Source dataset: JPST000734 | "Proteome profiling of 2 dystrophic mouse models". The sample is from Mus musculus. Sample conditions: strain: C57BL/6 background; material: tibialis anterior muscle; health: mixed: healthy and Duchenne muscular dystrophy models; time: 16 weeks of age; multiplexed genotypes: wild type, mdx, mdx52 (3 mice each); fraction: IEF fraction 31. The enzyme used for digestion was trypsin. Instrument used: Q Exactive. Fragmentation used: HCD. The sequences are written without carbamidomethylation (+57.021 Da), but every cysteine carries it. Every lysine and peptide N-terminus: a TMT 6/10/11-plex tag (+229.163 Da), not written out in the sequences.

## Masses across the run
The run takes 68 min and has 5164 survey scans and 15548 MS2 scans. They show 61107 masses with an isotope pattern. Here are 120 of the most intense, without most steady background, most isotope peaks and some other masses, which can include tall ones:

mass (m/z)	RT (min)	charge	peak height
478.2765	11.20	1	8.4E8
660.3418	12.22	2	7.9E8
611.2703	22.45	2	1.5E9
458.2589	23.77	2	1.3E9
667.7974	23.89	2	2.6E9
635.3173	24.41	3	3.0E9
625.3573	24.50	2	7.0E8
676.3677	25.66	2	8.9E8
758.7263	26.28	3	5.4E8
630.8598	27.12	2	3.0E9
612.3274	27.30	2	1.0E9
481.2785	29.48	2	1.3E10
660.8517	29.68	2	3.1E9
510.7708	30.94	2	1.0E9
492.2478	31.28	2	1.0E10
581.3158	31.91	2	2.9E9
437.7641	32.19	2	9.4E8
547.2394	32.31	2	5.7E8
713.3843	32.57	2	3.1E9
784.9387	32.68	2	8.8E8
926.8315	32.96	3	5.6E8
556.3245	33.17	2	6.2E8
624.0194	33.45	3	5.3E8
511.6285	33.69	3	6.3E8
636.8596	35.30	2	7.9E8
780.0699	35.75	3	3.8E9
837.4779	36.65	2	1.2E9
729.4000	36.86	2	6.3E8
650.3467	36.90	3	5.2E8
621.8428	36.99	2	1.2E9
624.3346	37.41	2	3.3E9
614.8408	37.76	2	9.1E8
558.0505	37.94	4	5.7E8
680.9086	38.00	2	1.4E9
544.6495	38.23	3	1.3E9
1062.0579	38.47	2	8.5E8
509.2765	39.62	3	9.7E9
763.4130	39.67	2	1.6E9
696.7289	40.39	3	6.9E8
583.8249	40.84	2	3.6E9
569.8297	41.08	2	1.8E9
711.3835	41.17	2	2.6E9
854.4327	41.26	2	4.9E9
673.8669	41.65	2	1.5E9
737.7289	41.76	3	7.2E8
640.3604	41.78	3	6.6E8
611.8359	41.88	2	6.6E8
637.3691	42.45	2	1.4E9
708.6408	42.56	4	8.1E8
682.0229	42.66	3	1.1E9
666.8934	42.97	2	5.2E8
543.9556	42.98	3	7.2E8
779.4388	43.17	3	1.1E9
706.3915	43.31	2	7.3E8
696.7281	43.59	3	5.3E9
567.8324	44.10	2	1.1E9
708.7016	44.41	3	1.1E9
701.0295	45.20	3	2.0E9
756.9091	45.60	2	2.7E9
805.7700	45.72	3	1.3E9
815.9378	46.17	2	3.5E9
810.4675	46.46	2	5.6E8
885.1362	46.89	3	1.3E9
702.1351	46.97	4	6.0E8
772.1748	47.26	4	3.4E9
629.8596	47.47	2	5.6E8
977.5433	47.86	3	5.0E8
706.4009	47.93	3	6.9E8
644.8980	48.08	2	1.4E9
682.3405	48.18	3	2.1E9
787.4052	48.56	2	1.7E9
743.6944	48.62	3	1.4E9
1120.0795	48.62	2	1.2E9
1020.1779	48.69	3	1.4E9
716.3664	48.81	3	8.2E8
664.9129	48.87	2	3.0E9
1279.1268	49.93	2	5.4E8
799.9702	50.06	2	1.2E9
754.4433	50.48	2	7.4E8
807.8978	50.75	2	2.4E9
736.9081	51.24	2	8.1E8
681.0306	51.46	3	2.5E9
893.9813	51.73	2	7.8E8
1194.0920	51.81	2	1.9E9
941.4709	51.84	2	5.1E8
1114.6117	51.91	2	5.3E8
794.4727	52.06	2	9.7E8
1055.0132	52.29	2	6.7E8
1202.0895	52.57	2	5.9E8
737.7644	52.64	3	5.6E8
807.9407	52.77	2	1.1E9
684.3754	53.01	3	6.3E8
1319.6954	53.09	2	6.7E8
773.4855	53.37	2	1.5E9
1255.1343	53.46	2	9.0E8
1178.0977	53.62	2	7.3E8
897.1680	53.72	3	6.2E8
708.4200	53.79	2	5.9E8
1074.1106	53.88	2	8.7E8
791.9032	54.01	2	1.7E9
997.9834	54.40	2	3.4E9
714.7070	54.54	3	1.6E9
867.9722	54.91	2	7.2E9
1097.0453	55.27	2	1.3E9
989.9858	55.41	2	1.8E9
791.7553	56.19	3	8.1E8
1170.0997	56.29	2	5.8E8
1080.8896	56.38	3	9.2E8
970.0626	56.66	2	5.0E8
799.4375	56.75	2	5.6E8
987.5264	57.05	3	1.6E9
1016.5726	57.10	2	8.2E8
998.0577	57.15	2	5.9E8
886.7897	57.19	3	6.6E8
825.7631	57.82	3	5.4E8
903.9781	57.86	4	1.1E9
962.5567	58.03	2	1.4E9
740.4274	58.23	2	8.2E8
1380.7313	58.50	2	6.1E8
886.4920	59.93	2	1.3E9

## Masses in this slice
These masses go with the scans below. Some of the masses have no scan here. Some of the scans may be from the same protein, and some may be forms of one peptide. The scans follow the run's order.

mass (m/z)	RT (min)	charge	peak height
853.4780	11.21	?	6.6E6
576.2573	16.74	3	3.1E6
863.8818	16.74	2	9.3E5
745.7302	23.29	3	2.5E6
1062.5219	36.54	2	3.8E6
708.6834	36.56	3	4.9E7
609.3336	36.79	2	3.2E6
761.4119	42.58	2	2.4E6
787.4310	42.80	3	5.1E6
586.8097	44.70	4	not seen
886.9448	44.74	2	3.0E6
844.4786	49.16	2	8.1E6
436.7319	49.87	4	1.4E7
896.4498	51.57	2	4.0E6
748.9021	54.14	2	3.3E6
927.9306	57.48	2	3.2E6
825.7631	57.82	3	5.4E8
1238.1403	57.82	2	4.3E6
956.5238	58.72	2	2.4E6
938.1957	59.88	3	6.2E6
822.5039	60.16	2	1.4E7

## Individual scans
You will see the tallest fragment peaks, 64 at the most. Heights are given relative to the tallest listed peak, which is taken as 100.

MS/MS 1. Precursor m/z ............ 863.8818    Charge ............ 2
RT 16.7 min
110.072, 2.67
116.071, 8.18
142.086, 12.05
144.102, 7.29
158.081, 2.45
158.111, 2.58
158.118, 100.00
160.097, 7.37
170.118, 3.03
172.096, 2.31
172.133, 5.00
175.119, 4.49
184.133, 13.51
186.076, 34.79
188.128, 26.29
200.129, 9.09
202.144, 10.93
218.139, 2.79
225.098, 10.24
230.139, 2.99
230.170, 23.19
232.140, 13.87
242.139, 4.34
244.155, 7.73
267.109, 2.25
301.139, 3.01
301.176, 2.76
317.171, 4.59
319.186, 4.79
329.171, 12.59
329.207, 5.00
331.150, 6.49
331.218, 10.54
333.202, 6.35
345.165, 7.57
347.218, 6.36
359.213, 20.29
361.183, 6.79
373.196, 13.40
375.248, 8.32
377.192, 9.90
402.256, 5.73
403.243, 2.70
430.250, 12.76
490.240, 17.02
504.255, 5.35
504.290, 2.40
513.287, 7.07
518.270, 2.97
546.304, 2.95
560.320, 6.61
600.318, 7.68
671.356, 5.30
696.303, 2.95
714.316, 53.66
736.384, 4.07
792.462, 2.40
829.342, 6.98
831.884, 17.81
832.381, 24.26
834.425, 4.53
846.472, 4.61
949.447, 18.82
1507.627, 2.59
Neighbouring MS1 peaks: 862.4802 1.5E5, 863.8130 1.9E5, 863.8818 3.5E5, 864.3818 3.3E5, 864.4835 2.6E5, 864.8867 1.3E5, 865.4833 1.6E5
Interpretation: EAM[Oxidation]SAYN[Deamidated]SHEEGR
Conf.: 90%
Protein: Glycogen debranching enzyme (Agl, F8VPN4)
What each peak is: {"110.072": "immonium H", "175.119": "y1", "230.170": "intact tag", "232.140": "y2", "331.218": "a1", "359.213": "b1", "361.183": "y3", "402.256": "a2", "430.250": "b2", "513.287": "b3-CH4SO", "600.318": "b4-CH4SO", "671.356": "b5-CH4SO", "696.303": "y6-H2O", "714.316": "y6", "829.342": "y7", "831.884": "prec-CH4SO++", "832.381": "prec-CH4SO++ isotope", "834.425": "b6-CH4SO", "949.447": "b7-CH4SO"}

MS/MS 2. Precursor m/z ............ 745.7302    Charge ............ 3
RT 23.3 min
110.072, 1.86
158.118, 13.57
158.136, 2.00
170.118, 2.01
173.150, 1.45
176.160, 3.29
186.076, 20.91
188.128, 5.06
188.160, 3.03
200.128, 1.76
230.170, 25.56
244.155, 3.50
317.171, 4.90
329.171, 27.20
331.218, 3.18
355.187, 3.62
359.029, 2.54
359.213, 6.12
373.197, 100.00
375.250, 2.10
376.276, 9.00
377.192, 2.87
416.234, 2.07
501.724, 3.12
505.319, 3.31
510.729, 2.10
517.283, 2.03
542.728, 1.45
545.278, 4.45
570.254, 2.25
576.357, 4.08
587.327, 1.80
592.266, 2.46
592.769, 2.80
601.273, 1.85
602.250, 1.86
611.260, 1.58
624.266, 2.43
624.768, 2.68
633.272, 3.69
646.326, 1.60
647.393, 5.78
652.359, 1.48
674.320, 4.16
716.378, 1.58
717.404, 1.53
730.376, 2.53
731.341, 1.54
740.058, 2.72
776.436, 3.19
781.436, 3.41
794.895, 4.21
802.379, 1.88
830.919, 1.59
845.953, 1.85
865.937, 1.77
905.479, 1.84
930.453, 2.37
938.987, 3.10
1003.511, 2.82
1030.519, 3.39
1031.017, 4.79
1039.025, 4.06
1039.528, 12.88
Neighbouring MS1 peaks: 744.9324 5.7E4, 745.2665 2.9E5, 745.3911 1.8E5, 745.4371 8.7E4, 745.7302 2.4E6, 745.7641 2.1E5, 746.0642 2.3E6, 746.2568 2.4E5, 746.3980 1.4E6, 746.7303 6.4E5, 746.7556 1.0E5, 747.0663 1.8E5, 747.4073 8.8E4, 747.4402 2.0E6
Interpretation: EGEEGAGNKEEAAEK
Conf.: 99%
Protein: Protein PBDC1 (Pbdc1, Q9D0B6)
What each peak is: {"230.170": "intact tag", "244.155": "y2-H2O++", "331.218": "a1", "359.213": "b1", "376.276": "y1", "416.234": "b2", "505.319": "y2", "517.283": "a3", "545.278": "b3", "576.357": "y3", "646.326": "a4", "647.393": "y4", "674.320": "b4", "717.404": "y9++", "730.376": "b10++", "731.341": "b5", "740.058": "prec-NH3+++", "776.436": "y5", "781.436": "y11++", "794.895": "b11++", "802.379": "b6", "845.953": "y12++", "865.937": "b13++", "905.479": "y6", "930.453": "b14++", "938.987": "y14++"}

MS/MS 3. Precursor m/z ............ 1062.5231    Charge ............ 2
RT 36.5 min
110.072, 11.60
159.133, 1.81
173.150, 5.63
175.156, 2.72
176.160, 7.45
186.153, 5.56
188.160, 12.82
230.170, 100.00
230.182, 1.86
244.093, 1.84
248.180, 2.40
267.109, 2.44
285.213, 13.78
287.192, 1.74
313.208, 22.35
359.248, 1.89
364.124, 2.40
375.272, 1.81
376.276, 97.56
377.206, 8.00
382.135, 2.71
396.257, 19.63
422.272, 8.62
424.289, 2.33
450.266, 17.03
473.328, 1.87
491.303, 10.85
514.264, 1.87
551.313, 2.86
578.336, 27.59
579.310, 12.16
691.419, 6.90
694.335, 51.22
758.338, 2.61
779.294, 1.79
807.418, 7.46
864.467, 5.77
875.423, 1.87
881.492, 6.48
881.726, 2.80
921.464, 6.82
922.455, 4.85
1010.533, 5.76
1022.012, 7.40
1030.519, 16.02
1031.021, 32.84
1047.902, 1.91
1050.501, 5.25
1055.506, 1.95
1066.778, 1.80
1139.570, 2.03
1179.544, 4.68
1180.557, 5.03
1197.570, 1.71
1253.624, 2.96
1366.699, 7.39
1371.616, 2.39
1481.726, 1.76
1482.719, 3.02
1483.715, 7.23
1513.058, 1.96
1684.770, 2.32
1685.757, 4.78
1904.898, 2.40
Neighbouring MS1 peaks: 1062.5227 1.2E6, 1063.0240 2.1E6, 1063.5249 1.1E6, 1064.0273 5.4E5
Interpretation: M[Oxidation]HEDINEEW[Trp->Kynurenin]ISDK
Conf.: 90%
Protein: NADH-ubiquinone oxidoreductase 75 kDa subunit, mitochondrial (Ndufs1, Q91VD9)
What each peak is: {"110.072": "immonium H", "230.170": "intact tag", "359.248": "y1-NH3", "364.124": "internal HED-H2O", "376.276": "y1", "377.206": "b1", "382.135": "internal HED", "450.266": "b2-CH4SO", "491.303": "y2", "514.264": "b2", "578.336": "y3", "579.310": "b3-CH4SO", "691.419": "y4", "694.335": "b4-CH4SO", "758.338": "b4", "807.418": "b5-CH4SO", "864.467": "y5-NH3", "881.492": "y5", "921.464": "b6-CH4SO", "1010.533": "y6", "1030.519": "prec-CH4SO++", "1031.021": "prec-CH4SO++ isotope", "1050.501": "b7-CH4SO", "1139.570": "y7", "1179.544": "b8-CH4SO", "1180.557": "b8-CH4SO isotope", "1253.624": "y8", "1366.699": "y9", "1481.726": "y10", "1482.719": "y10 isotope", "1684.770": "b12-CH4SO"}

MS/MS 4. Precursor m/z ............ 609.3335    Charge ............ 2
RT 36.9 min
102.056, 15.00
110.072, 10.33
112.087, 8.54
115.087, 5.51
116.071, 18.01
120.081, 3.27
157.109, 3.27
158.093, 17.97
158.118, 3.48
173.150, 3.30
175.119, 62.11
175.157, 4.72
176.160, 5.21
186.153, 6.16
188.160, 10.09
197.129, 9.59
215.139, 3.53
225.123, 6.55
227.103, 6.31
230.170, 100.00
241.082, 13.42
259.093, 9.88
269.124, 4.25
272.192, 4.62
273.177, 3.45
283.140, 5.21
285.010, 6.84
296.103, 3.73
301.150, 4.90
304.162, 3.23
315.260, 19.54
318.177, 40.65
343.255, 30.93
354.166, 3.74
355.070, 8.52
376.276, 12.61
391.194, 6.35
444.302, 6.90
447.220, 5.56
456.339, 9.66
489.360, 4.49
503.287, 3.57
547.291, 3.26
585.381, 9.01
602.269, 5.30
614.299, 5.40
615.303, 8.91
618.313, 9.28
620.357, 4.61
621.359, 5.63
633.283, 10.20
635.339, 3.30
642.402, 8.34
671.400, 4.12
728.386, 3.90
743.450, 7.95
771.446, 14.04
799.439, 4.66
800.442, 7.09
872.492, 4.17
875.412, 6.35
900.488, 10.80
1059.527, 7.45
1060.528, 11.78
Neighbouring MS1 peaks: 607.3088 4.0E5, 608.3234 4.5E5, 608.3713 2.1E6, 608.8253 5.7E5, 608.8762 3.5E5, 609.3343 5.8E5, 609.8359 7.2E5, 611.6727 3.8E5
Interpretation: LLEGEEE[Methyl]R
Conf.: 90%
Protein: Prelamin-A/C (Lmna, P48678) (or a close relative)
What each peak is: {"102.056": "immonium E", "112.087": "immonium R-NH3", "157.109": "y1-H2O", "158.093": "y1-NH3", "175.119": "y1", "230.170": "intact tag", "301.150": "y2-NH3", "315.260": "a1", "318.177": "y2", "343.255": "b1", "447.220": "y3", "456.339": "b2", "585.381": "b3", "633.283": "y5", "642.402": "b4", "743.450": "a5", "771.446": "b5", "872.492": "a6", "875.412": "y7", "900.488": "b6"}

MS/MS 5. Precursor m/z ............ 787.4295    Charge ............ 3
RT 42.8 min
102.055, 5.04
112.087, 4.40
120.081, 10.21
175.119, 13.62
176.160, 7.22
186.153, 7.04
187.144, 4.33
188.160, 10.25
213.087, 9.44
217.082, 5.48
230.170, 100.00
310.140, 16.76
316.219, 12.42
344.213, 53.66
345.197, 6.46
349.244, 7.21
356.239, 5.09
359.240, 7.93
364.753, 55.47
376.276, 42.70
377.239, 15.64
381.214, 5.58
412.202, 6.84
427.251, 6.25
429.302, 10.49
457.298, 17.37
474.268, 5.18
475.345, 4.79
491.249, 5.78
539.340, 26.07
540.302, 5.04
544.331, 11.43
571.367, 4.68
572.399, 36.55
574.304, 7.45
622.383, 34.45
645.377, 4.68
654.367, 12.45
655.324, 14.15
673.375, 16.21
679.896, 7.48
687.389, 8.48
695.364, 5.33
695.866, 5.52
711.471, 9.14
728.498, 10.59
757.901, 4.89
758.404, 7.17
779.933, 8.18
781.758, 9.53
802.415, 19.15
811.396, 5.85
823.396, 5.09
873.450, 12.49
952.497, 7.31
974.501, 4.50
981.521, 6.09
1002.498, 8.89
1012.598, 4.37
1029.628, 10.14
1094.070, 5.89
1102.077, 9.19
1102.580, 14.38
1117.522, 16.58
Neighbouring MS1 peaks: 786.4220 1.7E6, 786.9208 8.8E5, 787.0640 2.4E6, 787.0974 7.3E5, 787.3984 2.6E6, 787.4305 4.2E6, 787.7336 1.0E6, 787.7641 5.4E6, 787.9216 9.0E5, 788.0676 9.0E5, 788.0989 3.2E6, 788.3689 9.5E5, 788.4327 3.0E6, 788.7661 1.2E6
Interpretation: NLSEEAEN[Deamidated]TISVDRPVK
Conf.: 99%
Protein: Calpain-3 (Capn3, Q64691)
What each peak is: {"102.055": "immonium E", "112.087": "immonium R-NH3", "217.082": "internal SE", "230.170": "intact tag", "316.219": "a1", "344.213": "b1", "356.239": "y4-NH3++", "364.753": "y4++", "376.276": "y1", "429.302": "a2", "457.298": "b2", "475.345": "y2", "544.331": "b3", "572.399": "y3", "622.383": "y9++", "645.377": "a4", "673.375": "b4", "679.896": "y10++", "711.471": "y4-NH3", "728.498": "y4", "779.933": "y12++", "781.758": "prec-NH3+++", "802.415": "b5", "873.450": "b6", "952.497": "y15++", "974.501": "a7", "1002.498": "b7", "1012.598": "y7-NH3", "1029.628": "y7", "1117.522": "b8"}

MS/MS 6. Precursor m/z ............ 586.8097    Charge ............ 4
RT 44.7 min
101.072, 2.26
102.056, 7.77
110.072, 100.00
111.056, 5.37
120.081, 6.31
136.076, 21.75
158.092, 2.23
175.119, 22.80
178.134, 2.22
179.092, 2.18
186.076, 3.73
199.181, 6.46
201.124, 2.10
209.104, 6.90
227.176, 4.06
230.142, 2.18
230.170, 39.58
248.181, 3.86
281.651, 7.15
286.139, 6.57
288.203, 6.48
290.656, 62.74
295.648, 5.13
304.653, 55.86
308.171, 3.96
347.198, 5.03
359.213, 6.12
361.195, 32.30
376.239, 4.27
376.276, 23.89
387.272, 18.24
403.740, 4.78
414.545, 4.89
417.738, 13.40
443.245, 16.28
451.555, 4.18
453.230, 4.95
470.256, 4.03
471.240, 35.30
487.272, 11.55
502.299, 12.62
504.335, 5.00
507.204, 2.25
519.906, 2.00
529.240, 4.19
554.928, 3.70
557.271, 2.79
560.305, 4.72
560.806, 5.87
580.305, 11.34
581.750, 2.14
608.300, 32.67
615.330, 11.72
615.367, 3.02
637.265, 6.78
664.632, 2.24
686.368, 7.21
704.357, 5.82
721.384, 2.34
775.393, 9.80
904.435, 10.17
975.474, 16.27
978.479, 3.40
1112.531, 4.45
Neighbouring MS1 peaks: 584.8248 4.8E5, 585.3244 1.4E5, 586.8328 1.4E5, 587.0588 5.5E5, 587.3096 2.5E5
Interpretation: D[Dehydrated]GSHLIIDGLHAEASDDLVR
Conf.: 70%
Close rivals: DGS[Dehydrated]HLIIDGLHAEASDDLVR [20%]
Positional isomers that this scan does not fully resolve.
Protein: Mitochondrial intermediate peptidase (Mipep, A6H611)
What each peak is (first sequence): {"102.056": "immonium E", "110.072": "immonium H", "158.092": "y1-NH3", "175.119": "y1", "199.181": "internal LI-CO", "209.104": "internal HA", "227.176": "internal LI", "230.170": "intact tag", "286.139": "internal IDG", "295.648": "b4-H2O++", "304.653": "b4++", "308.171": "internal GLH", "361.195": "b5++", "387.272": "y3", "417.738": "b6++", "443.245": "a3", "453.230": "b3-H2O", "471.240": "b3", "502.299": "y4", "560.305": "b9++", "560.806": "b9++ isotope", "580.305": "a4", "608.300": "b4", "704.357": "y6", "721.384": "b5", "775.393": "y7", "904.435": "y8", "975.474": "y9", "1112.531": "y10"}

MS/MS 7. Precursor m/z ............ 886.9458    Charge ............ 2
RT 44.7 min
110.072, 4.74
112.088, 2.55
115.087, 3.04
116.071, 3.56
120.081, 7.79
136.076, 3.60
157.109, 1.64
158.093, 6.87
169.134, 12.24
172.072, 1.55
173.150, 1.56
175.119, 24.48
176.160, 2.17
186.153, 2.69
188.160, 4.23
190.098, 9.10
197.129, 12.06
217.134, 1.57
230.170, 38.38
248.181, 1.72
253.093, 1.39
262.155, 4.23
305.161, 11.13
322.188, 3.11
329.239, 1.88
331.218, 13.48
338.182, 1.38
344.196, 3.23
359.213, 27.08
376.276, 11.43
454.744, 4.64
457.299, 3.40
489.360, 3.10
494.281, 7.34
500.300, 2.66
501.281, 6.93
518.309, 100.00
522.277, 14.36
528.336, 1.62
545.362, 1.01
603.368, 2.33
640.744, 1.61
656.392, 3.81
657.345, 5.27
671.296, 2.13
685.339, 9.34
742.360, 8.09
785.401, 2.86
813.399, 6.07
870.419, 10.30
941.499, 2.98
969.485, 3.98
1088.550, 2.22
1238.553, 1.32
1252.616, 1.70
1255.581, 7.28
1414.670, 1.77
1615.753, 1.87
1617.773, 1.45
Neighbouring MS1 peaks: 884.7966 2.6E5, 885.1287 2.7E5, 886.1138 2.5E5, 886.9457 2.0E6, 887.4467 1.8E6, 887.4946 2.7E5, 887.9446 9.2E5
Interpretation: EYYGAGVNGDPVFR
Conf.: 99%
Protein: N-acetylmuramoyl-L-alanine amidase (Pglyrp2, Q8VCS0)
What each peak is: {"112.088": "immonium R-NH3", "120.081": "immonium F", "136.076": "immonium Y", "157.109": "y1-H2O", "158.093": "y1-NH3", "169.134": "internal PV-CO", "172.072": "internal NG", "175.119": "y1", "197.129": "internal PV", "230.170": "intact tag", "305.161": "y2-NH3", "322.188": "y2", "331.218": "a1", "344.196": "internal PVF", "359.213": "b1", "494.281": "a2", "500.300": "y4-H2O", "501.281": "y4-NH3", "518.309": "y4", "522.277": "b2", "657.345": "a3", "685.339": "b3", "742.360": "b4", "785.401": "a5", "813.399": "b5", "870.419": "b6", "941.499": "a7", "969.485": "b7", "1088.550": "y11", "1238.553": "b10-NH3", "1255.581": "b10", "1414.670": "y13"}

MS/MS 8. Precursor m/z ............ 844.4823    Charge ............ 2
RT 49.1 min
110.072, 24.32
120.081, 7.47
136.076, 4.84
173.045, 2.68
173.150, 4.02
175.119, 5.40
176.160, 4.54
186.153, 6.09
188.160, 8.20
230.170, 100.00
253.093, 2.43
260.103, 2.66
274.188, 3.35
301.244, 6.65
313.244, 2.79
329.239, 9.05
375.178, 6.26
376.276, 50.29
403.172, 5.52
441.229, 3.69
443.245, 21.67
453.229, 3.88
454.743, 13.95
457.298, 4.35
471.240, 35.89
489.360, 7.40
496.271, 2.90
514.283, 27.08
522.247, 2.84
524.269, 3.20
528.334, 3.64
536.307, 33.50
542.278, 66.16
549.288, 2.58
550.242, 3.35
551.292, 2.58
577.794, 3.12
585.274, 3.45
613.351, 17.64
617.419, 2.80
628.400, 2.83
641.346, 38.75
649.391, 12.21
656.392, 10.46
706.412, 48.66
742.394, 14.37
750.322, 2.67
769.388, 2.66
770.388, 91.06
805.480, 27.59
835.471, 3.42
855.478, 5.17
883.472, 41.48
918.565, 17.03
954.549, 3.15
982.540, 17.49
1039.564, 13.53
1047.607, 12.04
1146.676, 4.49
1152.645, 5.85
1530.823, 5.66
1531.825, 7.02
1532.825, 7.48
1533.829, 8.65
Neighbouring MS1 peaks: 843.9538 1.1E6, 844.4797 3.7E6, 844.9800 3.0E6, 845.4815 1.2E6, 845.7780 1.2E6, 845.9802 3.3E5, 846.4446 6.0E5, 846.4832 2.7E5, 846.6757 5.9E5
Interpretation: D[Dehydrated]GSAVEIVGLCK
Conf.: 70%
Close rivals: DGS[Dehydrated]AVEIVGLCK [20%]
Positional isomers that this scan does not fully resolve.
Protein: Glycogen debranching enzyme (Agl, F8VPN4)
What each peak is (first sequence): {"230.170": "intact tag", "376.276": "y1", "443.245": "a3", "453.229": "b3-H2O", "471.240": "b3", "514.283": "a4", "524.269": "b4-H2O", "536.307": "y2", "542.278": "b4", "613.351": "a5", "641.346": "b5", "649.391": "y3", "706.412": "y4", "742.394": "a6", "770.388": "b6", "805.480": "y5", "835.471": "prec-H2O++", "855.478": "a7", "883.472": "b7", "918.565": "y6", "954.549": "a8", "982.540": "b8", "1039.564": "b9", "1047.607": "y7", "1146.676": "y8", "1152.645": "b10"}

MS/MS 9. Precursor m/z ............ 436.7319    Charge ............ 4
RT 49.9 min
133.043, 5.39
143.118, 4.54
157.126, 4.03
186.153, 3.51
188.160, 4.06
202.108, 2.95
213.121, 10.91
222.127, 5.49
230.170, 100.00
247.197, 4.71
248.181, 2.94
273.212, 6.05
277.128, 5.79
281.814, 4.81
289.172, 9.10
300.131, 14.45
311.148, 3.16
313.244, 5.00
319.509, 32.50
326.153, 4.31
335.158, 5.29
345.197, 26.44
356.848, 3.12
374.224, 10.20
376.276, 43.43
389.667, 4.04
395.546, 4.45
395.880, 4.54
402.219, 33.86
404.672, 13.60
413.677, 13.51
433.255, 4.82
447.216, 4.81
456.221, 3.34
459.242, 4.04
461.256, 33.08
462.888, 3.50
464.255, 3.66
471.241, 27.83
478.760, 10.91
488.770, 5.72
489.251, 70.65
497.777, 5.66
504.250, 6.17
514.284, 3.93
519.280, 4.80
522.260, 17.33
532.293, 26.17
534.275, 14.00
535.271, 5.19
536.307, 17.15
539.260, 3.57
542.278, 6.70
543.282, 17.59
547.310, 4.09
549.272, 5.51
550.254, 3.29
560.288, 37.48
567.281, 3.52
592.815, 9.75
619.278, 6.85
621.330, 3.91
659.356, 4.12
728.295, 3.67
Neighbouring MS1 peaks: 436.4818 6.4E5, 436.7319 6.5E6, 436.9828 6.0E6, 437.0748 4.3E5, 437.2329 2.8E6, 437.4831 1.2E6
Interpretation: DGSAVEIVGLCK with a calcium ion in place of two protons (+37.947 Da); the site is not settled
Conf.: 90%
Protein: Glycogen debranching enzyme (Agl, F8VPN4)
What each peak is: {"133.043": "immonium C(cam)", "230.170": "intact tag", "345.197": "b1", "374.224": "a2", "376.276": "y1", "402.219": "b2", "461.256": "a3", "471.241": "b3-H2O", "489.251": "b3", "519.280": "y2-NH3", "532.293": "a4", "534.275": "y7-H2O++", "536.307": "y2", "542.278": "b4-H2O", "543.282": "y7++", "560.288": "b4", "592.815": "y8++", "659.356": "b5"}

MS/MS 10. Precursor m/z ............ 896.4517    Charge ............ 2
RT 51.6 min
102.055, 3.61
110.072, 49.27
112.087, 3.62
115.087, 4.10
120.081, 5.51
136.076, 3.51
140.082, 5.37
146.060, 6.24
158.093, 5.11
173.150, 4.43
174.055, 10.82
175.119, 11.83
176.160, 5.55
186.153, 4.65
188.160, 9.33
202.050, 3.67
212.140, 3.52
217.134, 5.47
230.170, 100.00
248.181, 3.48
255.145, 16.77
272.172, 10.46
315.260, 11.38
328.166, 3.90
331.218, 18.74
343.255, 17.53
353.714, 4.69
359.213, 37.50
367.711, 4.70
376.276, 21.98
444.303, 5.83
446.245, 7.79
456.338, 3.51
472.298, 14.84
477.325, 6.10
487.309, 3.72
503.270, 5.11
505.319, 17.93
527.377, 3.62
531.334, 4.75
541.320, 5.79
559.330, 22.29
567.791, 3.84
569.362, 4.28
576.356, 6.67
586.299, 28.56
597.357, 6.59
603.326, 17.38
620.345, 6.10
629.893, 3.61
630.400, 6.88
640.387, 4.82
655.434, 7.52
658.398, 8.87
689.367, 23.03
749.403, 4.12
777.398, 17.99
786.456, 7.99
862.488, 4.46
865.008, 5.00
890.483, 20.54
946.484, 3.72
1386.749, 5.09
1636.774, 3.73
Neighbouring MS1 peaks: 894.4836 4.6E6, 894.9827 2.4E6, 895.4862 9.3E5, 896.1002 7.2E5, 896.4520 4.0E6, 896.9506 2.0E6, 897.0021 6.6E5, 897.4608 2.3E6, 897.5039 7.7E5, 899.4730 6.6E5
Interpretation: ELSVQCAGDW[Dioxidation]LPR
Conf.: 90%
Protein: Alpha-1,3/1,6-mannosyltransferase ALG2 (Alg2, Q9DBE8)
What each peak is: {"102.055": "immonium E", "112.087": "immonium R-NH3", "158.093": "y1-NH3", "175.119": "y1", "230.170": "intact tag", "255.145": "y2-NH3", "272.172": "y2", "331.218": "a1", "359.213": "b1", "444.303": "a2", "472.298": "b2", "531.334": "a3", "541.320": "b3-H2O", "559.330": "b3", "586.299": "y4-NH3", "603.326": "y4", "630.400": "a4", "640.387": "b4-H2O", "658.398": "b4", "786.456": "b5", "946.484": "b6"}

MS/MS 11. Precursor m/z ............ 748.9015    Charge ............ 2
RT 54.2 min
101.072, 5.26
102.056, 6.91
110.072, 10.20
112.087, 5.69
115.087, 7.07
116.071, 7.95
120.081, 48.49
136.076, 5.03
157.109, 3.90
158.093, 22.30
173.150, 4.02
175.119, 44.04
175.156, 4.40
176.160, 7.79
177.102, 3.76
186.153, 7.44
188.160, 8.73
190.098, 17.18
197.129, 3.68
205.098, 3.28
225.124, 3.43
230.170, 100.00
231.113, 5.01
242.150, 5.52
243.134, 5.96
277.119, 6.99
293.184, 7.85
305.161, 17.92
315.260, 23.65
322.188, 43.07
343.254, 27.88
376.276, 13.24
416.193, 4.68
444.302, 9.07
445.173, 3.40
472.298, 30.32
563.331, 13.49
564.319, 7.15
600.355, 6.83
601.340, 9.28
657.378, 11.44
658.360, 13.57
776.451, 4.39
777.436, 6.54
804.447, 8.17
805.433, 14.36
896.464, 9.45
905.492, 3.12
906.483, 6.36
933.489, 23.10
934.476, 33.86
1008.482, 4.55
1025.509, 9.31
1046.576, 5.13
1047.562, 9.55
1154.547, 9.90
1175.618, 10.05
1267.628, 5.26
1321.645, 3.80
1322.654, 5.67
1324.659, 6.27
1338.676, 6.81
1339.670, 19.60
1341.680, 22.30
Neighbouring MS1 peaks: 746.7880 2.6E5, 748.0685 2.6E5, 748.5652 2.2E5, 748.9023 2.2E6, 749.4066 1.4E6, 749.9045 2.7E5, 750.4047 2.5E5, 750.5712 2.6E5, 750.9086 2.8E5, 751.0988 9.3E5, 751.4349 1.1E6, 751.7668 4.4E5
Interpretation: LEQ[Deamidated]GFELQFR
Conf.: 85%
Close rivals: LEQGFELQ[Deamidated]FR [10%]
Positional isomers that this scan does not fully resolve.
Protein: Glycogen debranching enzyme (Agl, F8VPN4)
What each peak is (first sequence): {"101.072": "immonium Q", "102.056": "immonium E", "112.087": "immonium R-NH3", "120.081": "immonium F", "157.109": "y1-H2O", "158.093": "y1-NH3", "175.119": "y1", "177.102": "internal GF-CO", "205.098": "internal GF", "225.124": "internal EL-H2O", "230.170": "intact tag", "242.150": "internal LQ", "243.134": "internal EL", "277.119": "internal FE", "305.161": "y2-NH3", "315.260": "a1", "322.188": "y2", "343.254": "b1", "444.302": "a2", "472.298": "b2", "563.331": "y4", "601.340": "b3", "658.360": "b4", "777.436": "a5", "805.433": "b5", "896.464": "y7", "906.483": "a6", "934.476": "b6", "1008.482": "y8-NH3", "1025.509": "y8", "1047.562": "b7", "1154.547": "y9", "1175.618": "b8"}

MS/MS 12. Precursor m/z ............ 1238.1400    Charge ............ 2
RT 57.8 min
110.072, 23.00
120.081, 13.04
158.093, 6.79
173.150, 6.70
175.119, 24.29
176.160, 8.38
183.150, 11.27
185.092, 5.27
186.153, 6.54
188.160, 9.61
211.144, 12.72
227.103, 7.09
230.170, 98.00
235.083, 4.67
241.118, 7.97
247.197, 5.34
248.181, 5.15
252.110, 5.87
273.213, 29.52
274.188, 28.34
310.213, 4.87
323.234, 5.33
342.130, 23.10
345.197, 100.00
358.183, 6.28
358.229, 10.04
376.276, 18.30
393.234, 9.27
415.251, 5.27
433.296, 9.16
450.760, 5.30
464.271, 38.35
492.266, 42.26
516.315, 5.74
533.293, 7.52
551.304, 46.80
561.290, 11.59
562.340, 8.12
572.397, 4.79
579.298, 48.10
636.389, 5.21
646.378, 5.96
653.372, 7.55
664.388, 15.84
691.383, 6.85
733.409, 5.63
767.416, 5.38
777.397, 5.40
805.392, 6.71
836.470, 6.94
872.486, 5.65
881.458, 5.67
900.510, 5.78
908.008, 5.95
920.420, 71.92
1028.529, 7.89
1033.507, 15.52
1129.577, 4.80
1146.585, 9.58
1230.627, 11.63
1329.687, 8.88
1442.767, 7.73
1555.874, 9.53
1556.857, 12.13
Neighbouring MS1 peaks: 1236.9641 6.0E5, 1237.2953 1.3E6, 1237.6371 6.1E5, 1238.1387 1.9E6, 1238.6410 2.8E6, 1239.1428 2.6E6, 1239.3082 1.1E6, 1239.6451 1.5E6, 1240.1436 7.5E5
Interpretation: DFSPEDIIVTTFNNHIEVR
Conf.: 99%
Protein: Heat shock protein beta-7 (Hspb7, P35385)
What each peak is: {"110.072": "immonium H", "120.081": "immonium F", "158.093": "y1-NH3", "175.119": "y1", "185.092": "internal SP", "227.103": "internal PE", "230.170": "intact tag", "252.110": "internal NH", "274.188": "y2", "342.130": "internal PED", "345.197": "b1", "464.271": "a2", "492.266": "b2", "516.315": "y4", "551.304": "a3", "561.290": "b3-H2O", "579.298": "b3", "653.372": "y5", "767.416": "y6", "777.397": "a5", "805.392": "b5", "881.458": "y7", "920.420": "b6", "1028.529": "y8", "1033.507": "b7", "1129.577": "y9", "1146.585": "b8", "1230.627": "y10", "1329.687": "y11", "1442.767": "y12", "1555.874": "y13"}

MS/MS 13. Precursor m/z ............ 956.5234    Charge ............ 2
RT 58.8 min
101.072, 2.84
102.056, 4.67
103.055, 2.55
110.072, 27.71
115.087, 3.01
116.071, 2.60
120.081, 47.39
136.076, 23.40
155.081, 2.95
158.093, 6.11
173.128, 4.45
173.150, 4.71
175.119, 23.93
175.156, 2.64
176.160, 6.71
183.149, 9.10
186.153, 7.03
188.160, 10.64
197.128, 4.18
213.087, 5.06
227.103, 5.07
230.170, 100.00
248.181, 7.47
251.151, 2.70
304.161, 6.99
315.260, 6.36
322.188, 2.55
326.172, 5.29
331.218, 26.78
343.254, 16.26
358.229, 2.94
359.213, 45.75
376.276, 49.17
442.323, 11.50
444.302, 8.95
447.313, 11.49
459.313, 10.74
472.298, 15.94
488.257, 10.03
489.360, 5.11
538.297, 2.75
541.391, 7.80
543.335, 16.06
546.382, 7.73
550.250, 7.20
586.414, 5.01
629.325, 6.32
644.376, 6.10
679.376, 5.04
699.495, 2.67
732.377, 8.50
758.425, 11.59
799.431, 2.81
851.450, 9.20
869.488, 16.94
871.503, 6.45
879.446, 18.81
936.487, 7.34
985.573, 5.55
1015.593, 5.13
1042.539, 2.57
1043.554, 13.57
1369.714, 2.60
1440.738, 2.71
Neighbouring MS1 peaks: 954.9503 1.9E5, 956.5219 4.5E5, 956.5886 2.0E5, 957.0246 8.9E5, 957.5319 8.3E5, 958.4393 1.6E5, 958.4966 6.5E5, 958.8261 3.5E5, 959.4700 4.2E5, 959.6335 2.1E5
Interpretation: EIATNLGDFAISLYR
Conf.: 99%
Protein: Alpha-1-antitrypsin 1-1 (Serpina1a, P07758) (or a close relative)
What each peak is: {"102.056": "immonium E", "120.081": "immonium F", "136.076": "immonium Y", "158.093": "y1-NH3", "175.119": "y1", "230.170": "intact tag", "331.218": "a1", "359.213": "b1", "444.302": "a2", "472.298": "b2", "538.297": "y4", "543.335": "b3", "644.376": "b4", "758.425": "b5", "869.488": "y7", "871.503": "b6", "1043.554": "b8", "1369.714": "y12", "1440.738": "y13"}

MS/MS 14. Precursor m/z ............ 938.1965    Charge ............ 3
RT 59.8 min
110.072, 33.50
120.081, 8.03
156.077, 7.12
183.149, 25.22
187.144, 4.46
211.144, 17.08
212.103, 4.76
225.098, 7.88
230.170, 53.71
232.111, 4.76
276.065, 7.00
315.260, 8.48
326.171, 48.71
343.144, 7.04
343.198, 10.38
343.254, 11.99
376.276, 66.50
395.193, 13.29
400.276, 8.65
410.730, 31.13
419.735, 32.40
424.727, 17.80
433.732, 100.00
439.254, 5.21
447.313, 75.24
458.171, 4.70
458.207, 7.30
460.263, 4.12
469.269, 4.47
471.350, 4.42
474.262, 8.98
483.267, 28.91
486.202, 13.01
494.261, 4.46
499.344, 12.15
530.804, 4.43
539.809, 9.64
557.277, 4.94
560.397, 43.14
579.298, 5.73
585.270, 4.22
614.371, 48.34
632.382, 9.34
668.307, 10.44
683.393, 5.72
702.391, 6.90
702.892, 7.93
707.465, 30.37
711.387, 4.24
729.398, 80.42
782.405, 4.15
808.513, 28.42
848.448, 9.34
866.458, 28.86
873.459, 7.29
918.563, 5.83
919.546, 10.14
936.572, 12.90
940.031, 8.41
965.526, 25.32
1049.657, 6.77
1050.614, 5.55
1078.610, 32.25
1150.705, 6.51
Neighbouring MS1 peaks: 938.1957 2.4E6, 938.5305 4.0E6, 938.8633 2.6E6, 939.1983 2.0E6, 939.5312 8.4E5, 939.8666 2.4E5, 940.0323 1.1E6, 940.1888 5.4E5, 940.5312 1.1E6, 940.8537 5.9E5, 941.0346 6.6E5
Interpretation: IGVDN[Deamidated]HVLPLDCVTLQTFLAK
Conf.: 99%
Protein: Glycogen debranching enzyme (Agl, F8VPN4)
What each peak is: {"110.072": "immonium H", "120.081": "immonium F", "183.149": "internal LP-CO", "211.144": "internal LP", "230.170": "intact tag", "276.065": "internal DC", "315.260": "a1", "326.171": "internal PLD", "343.198": "internal TLQ", "343.254": "b1", "376.276": "y1", "400.276": "b2", "424.727": "b6-H2O++", "433.732": "b6++", "439.254": "internal LPLD", "447.313": "y2", "471.350": "a3", "474.262": "b7-H2O++", "483.267": "b7++", "486.202": "internal PLDC", "499.344": "b3", "530.804": "b8-H2O++", "539.809": "b8++", "560.397": "y3", "585.270": "internal PLDCV", "614.371": "b4", "702.391": "b11++", "702.892": "b11++ isotope", "707.465": "y4", "711.387": "b5-H2O", "729.398": "b5", "782.405": "b12++", "808.513": "y5", "848.448": "b6-H2O", "866.458": "b6", "873.459": "b14-H2O++", "918.563": "y6-H2O", "919.546": "y6-NH3", "936.572": "y6", "965.526": "b7", "1049.657": "y7", "1050.614": "a8", "1078.610": "b8", "1150.705": "y8"}

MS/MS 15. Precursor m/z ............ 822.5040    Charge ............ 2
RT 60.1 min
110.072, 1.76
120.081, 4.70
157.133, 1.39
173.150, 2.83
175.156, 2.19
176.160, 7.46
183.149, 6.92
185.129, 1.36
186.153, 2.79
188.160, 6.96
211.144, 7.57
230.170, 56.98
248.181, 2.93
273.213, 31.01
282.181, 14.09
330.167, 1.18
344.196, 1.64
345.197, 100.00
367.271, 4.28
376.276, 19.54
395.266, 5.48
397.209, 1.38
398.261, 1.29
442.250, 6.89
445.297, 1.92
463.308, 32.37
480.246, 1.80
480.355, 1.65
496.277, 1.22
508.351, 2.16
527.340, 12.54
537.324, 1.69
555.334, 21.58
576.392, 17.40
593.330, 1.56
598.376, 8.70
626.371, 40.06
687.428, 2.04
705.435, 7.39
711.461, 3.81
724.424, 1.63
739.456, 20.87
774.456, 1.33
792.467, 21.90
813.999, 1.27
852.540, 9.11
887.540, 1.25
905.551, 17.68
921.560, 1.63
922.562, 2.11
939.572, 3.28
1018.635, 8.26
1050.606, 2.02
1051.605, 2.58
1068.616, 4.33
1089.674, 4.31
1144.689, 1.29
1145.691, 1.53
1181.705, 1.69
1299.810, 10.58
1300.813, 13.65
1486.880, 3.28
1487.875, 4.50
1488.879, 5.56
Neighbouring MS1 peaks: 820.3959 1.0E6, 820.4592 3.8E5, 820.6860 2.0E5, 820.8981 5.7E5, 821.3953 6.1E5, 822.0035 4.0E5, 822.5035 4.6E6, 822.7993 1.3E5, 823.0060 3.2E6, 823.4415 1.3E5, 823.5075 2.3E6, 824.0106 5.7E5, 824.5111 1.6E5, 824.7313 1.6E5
Interpretation: DPLAILSEISK
Conf.: 99%
Protein: Cdc42-interacting protein 4 (Trip10, Q8CJ53)
What each peak is: {"157.133": "internal LA-CO", "183.149": "internal PL-CO", "185.129": "internal LA", "211.144": "internal PL", "230.170": "intact tag", "282.181": "internal PLA", "330.167": "internal LSE", "345.197": "b1", "376.276": "y1", "395.266": "internal PLAI", "442.250": "b2", "445.297": "y2-H2O", "463.308": "y2", "508.351": "internal PLAIL", "527.340": "a3", "537.324": "b3-H2O", "555.334": "b3", "576.392": "y3", "598.376": "a4", "626.371": "b4", "687.428": "y4-H2O", "705.435": "y4", "711.461": "a5", "739.456": "b5", "774.456": "y5-H2O", "792.467": "y5", "852.540": "b6", "887.540": "y6-H2O", "905.551": "y6", "921.560": "b7-H2O", "939.572": "b7", "1018.635": "y7", "1050.606": "b8-H2O", "1051.605": "b8-H2O isotope", "1068.616": "b8", "1089.674": "y8", "1181.705": "b9", "1299.810": "y10", "1300.813": "y10 isotope"}

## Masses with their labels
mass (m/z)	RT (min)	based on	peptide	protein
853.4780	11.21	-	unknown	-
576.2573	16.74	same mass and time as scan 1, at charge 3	EAM[Oxidation]SAYN[Deamidated]SHEEGR	Agl
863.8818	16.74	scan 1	EAM[Oxidation]SAYN[Deamidated]SHEEGR	Agl
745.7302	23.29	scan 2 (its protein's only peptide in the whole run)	EGEEGAGNKEEAAEK	Pbdc1 (rests on one peptide)
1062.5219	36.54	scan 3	M[Oxidation]HEDINEEW[Trp->Kynurenin]ISDK	Ndufs1
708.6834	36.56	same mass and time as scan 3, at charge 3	M[Oxidation]HEDINEEW[Trp->Kynurenin]ISDK	Ndufs1
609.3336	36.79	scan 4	LLEGEEE[Methyl]R	Lmna (or a close relative)
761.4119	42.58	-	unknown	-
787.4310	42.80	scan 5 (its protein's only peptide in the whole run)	NLSEEAEN[Deamidated]TISVDRPVK	Capn3 (rests on one peptide)
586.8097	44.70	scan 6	D[Dehydrated]GSHLIIDGLHAEASDDLVR (site uncertain)	Mipep
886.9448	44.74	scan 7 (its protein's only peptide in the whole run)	EYYGAGVNGDPVFR	Pglyrp2 (rests on one peptide)
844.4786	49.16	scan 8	D[Dehydrated]GSAVEIVGLCK (site uncertain)	Agl
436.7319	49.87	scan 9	DGSAVEIVGLCK and a calcium ion in place of two protons (+37.947 Da), position not fixed by the fragments	Agl
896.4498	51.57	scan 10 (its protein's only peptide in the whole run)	ELSVQCAGDW[Dioxidation]LPR	Alg2 (rests on one peptide)
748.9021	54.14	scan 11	LEQ[Deamidated]GFELQFR (site uncertain)	Agl
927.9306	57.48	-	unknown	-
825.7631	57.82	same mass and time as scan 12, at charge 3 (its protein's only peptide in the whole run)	DFSPEDIIVTTFNNHIEVR	Hspb7 (rests on one peptide)
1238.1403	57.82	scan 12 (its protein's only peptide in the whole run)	DFSPEDIIVTTFNNHIEVR	Hspb7 (rests on one peptide)
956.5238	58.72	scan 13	EIATNLGDFAISLYR	Serpina1a (or a close relative)
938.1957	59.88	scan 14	IGVDN[Deamidated]HVLPLDCVTLQTFLAK	Agl
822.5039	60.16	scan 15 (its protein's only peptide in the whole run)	DPLAILSEISK	Trip10 (rests on one peptide)

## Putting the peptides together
- Scans 1, 8, 9, 11 and 14: 4 peptides of Glycogen debranching enzyme (Agl, F8VPN4). These scans cover residues 25-34, 115-135, 579-591 and 1280-1291 of its 1532 residues.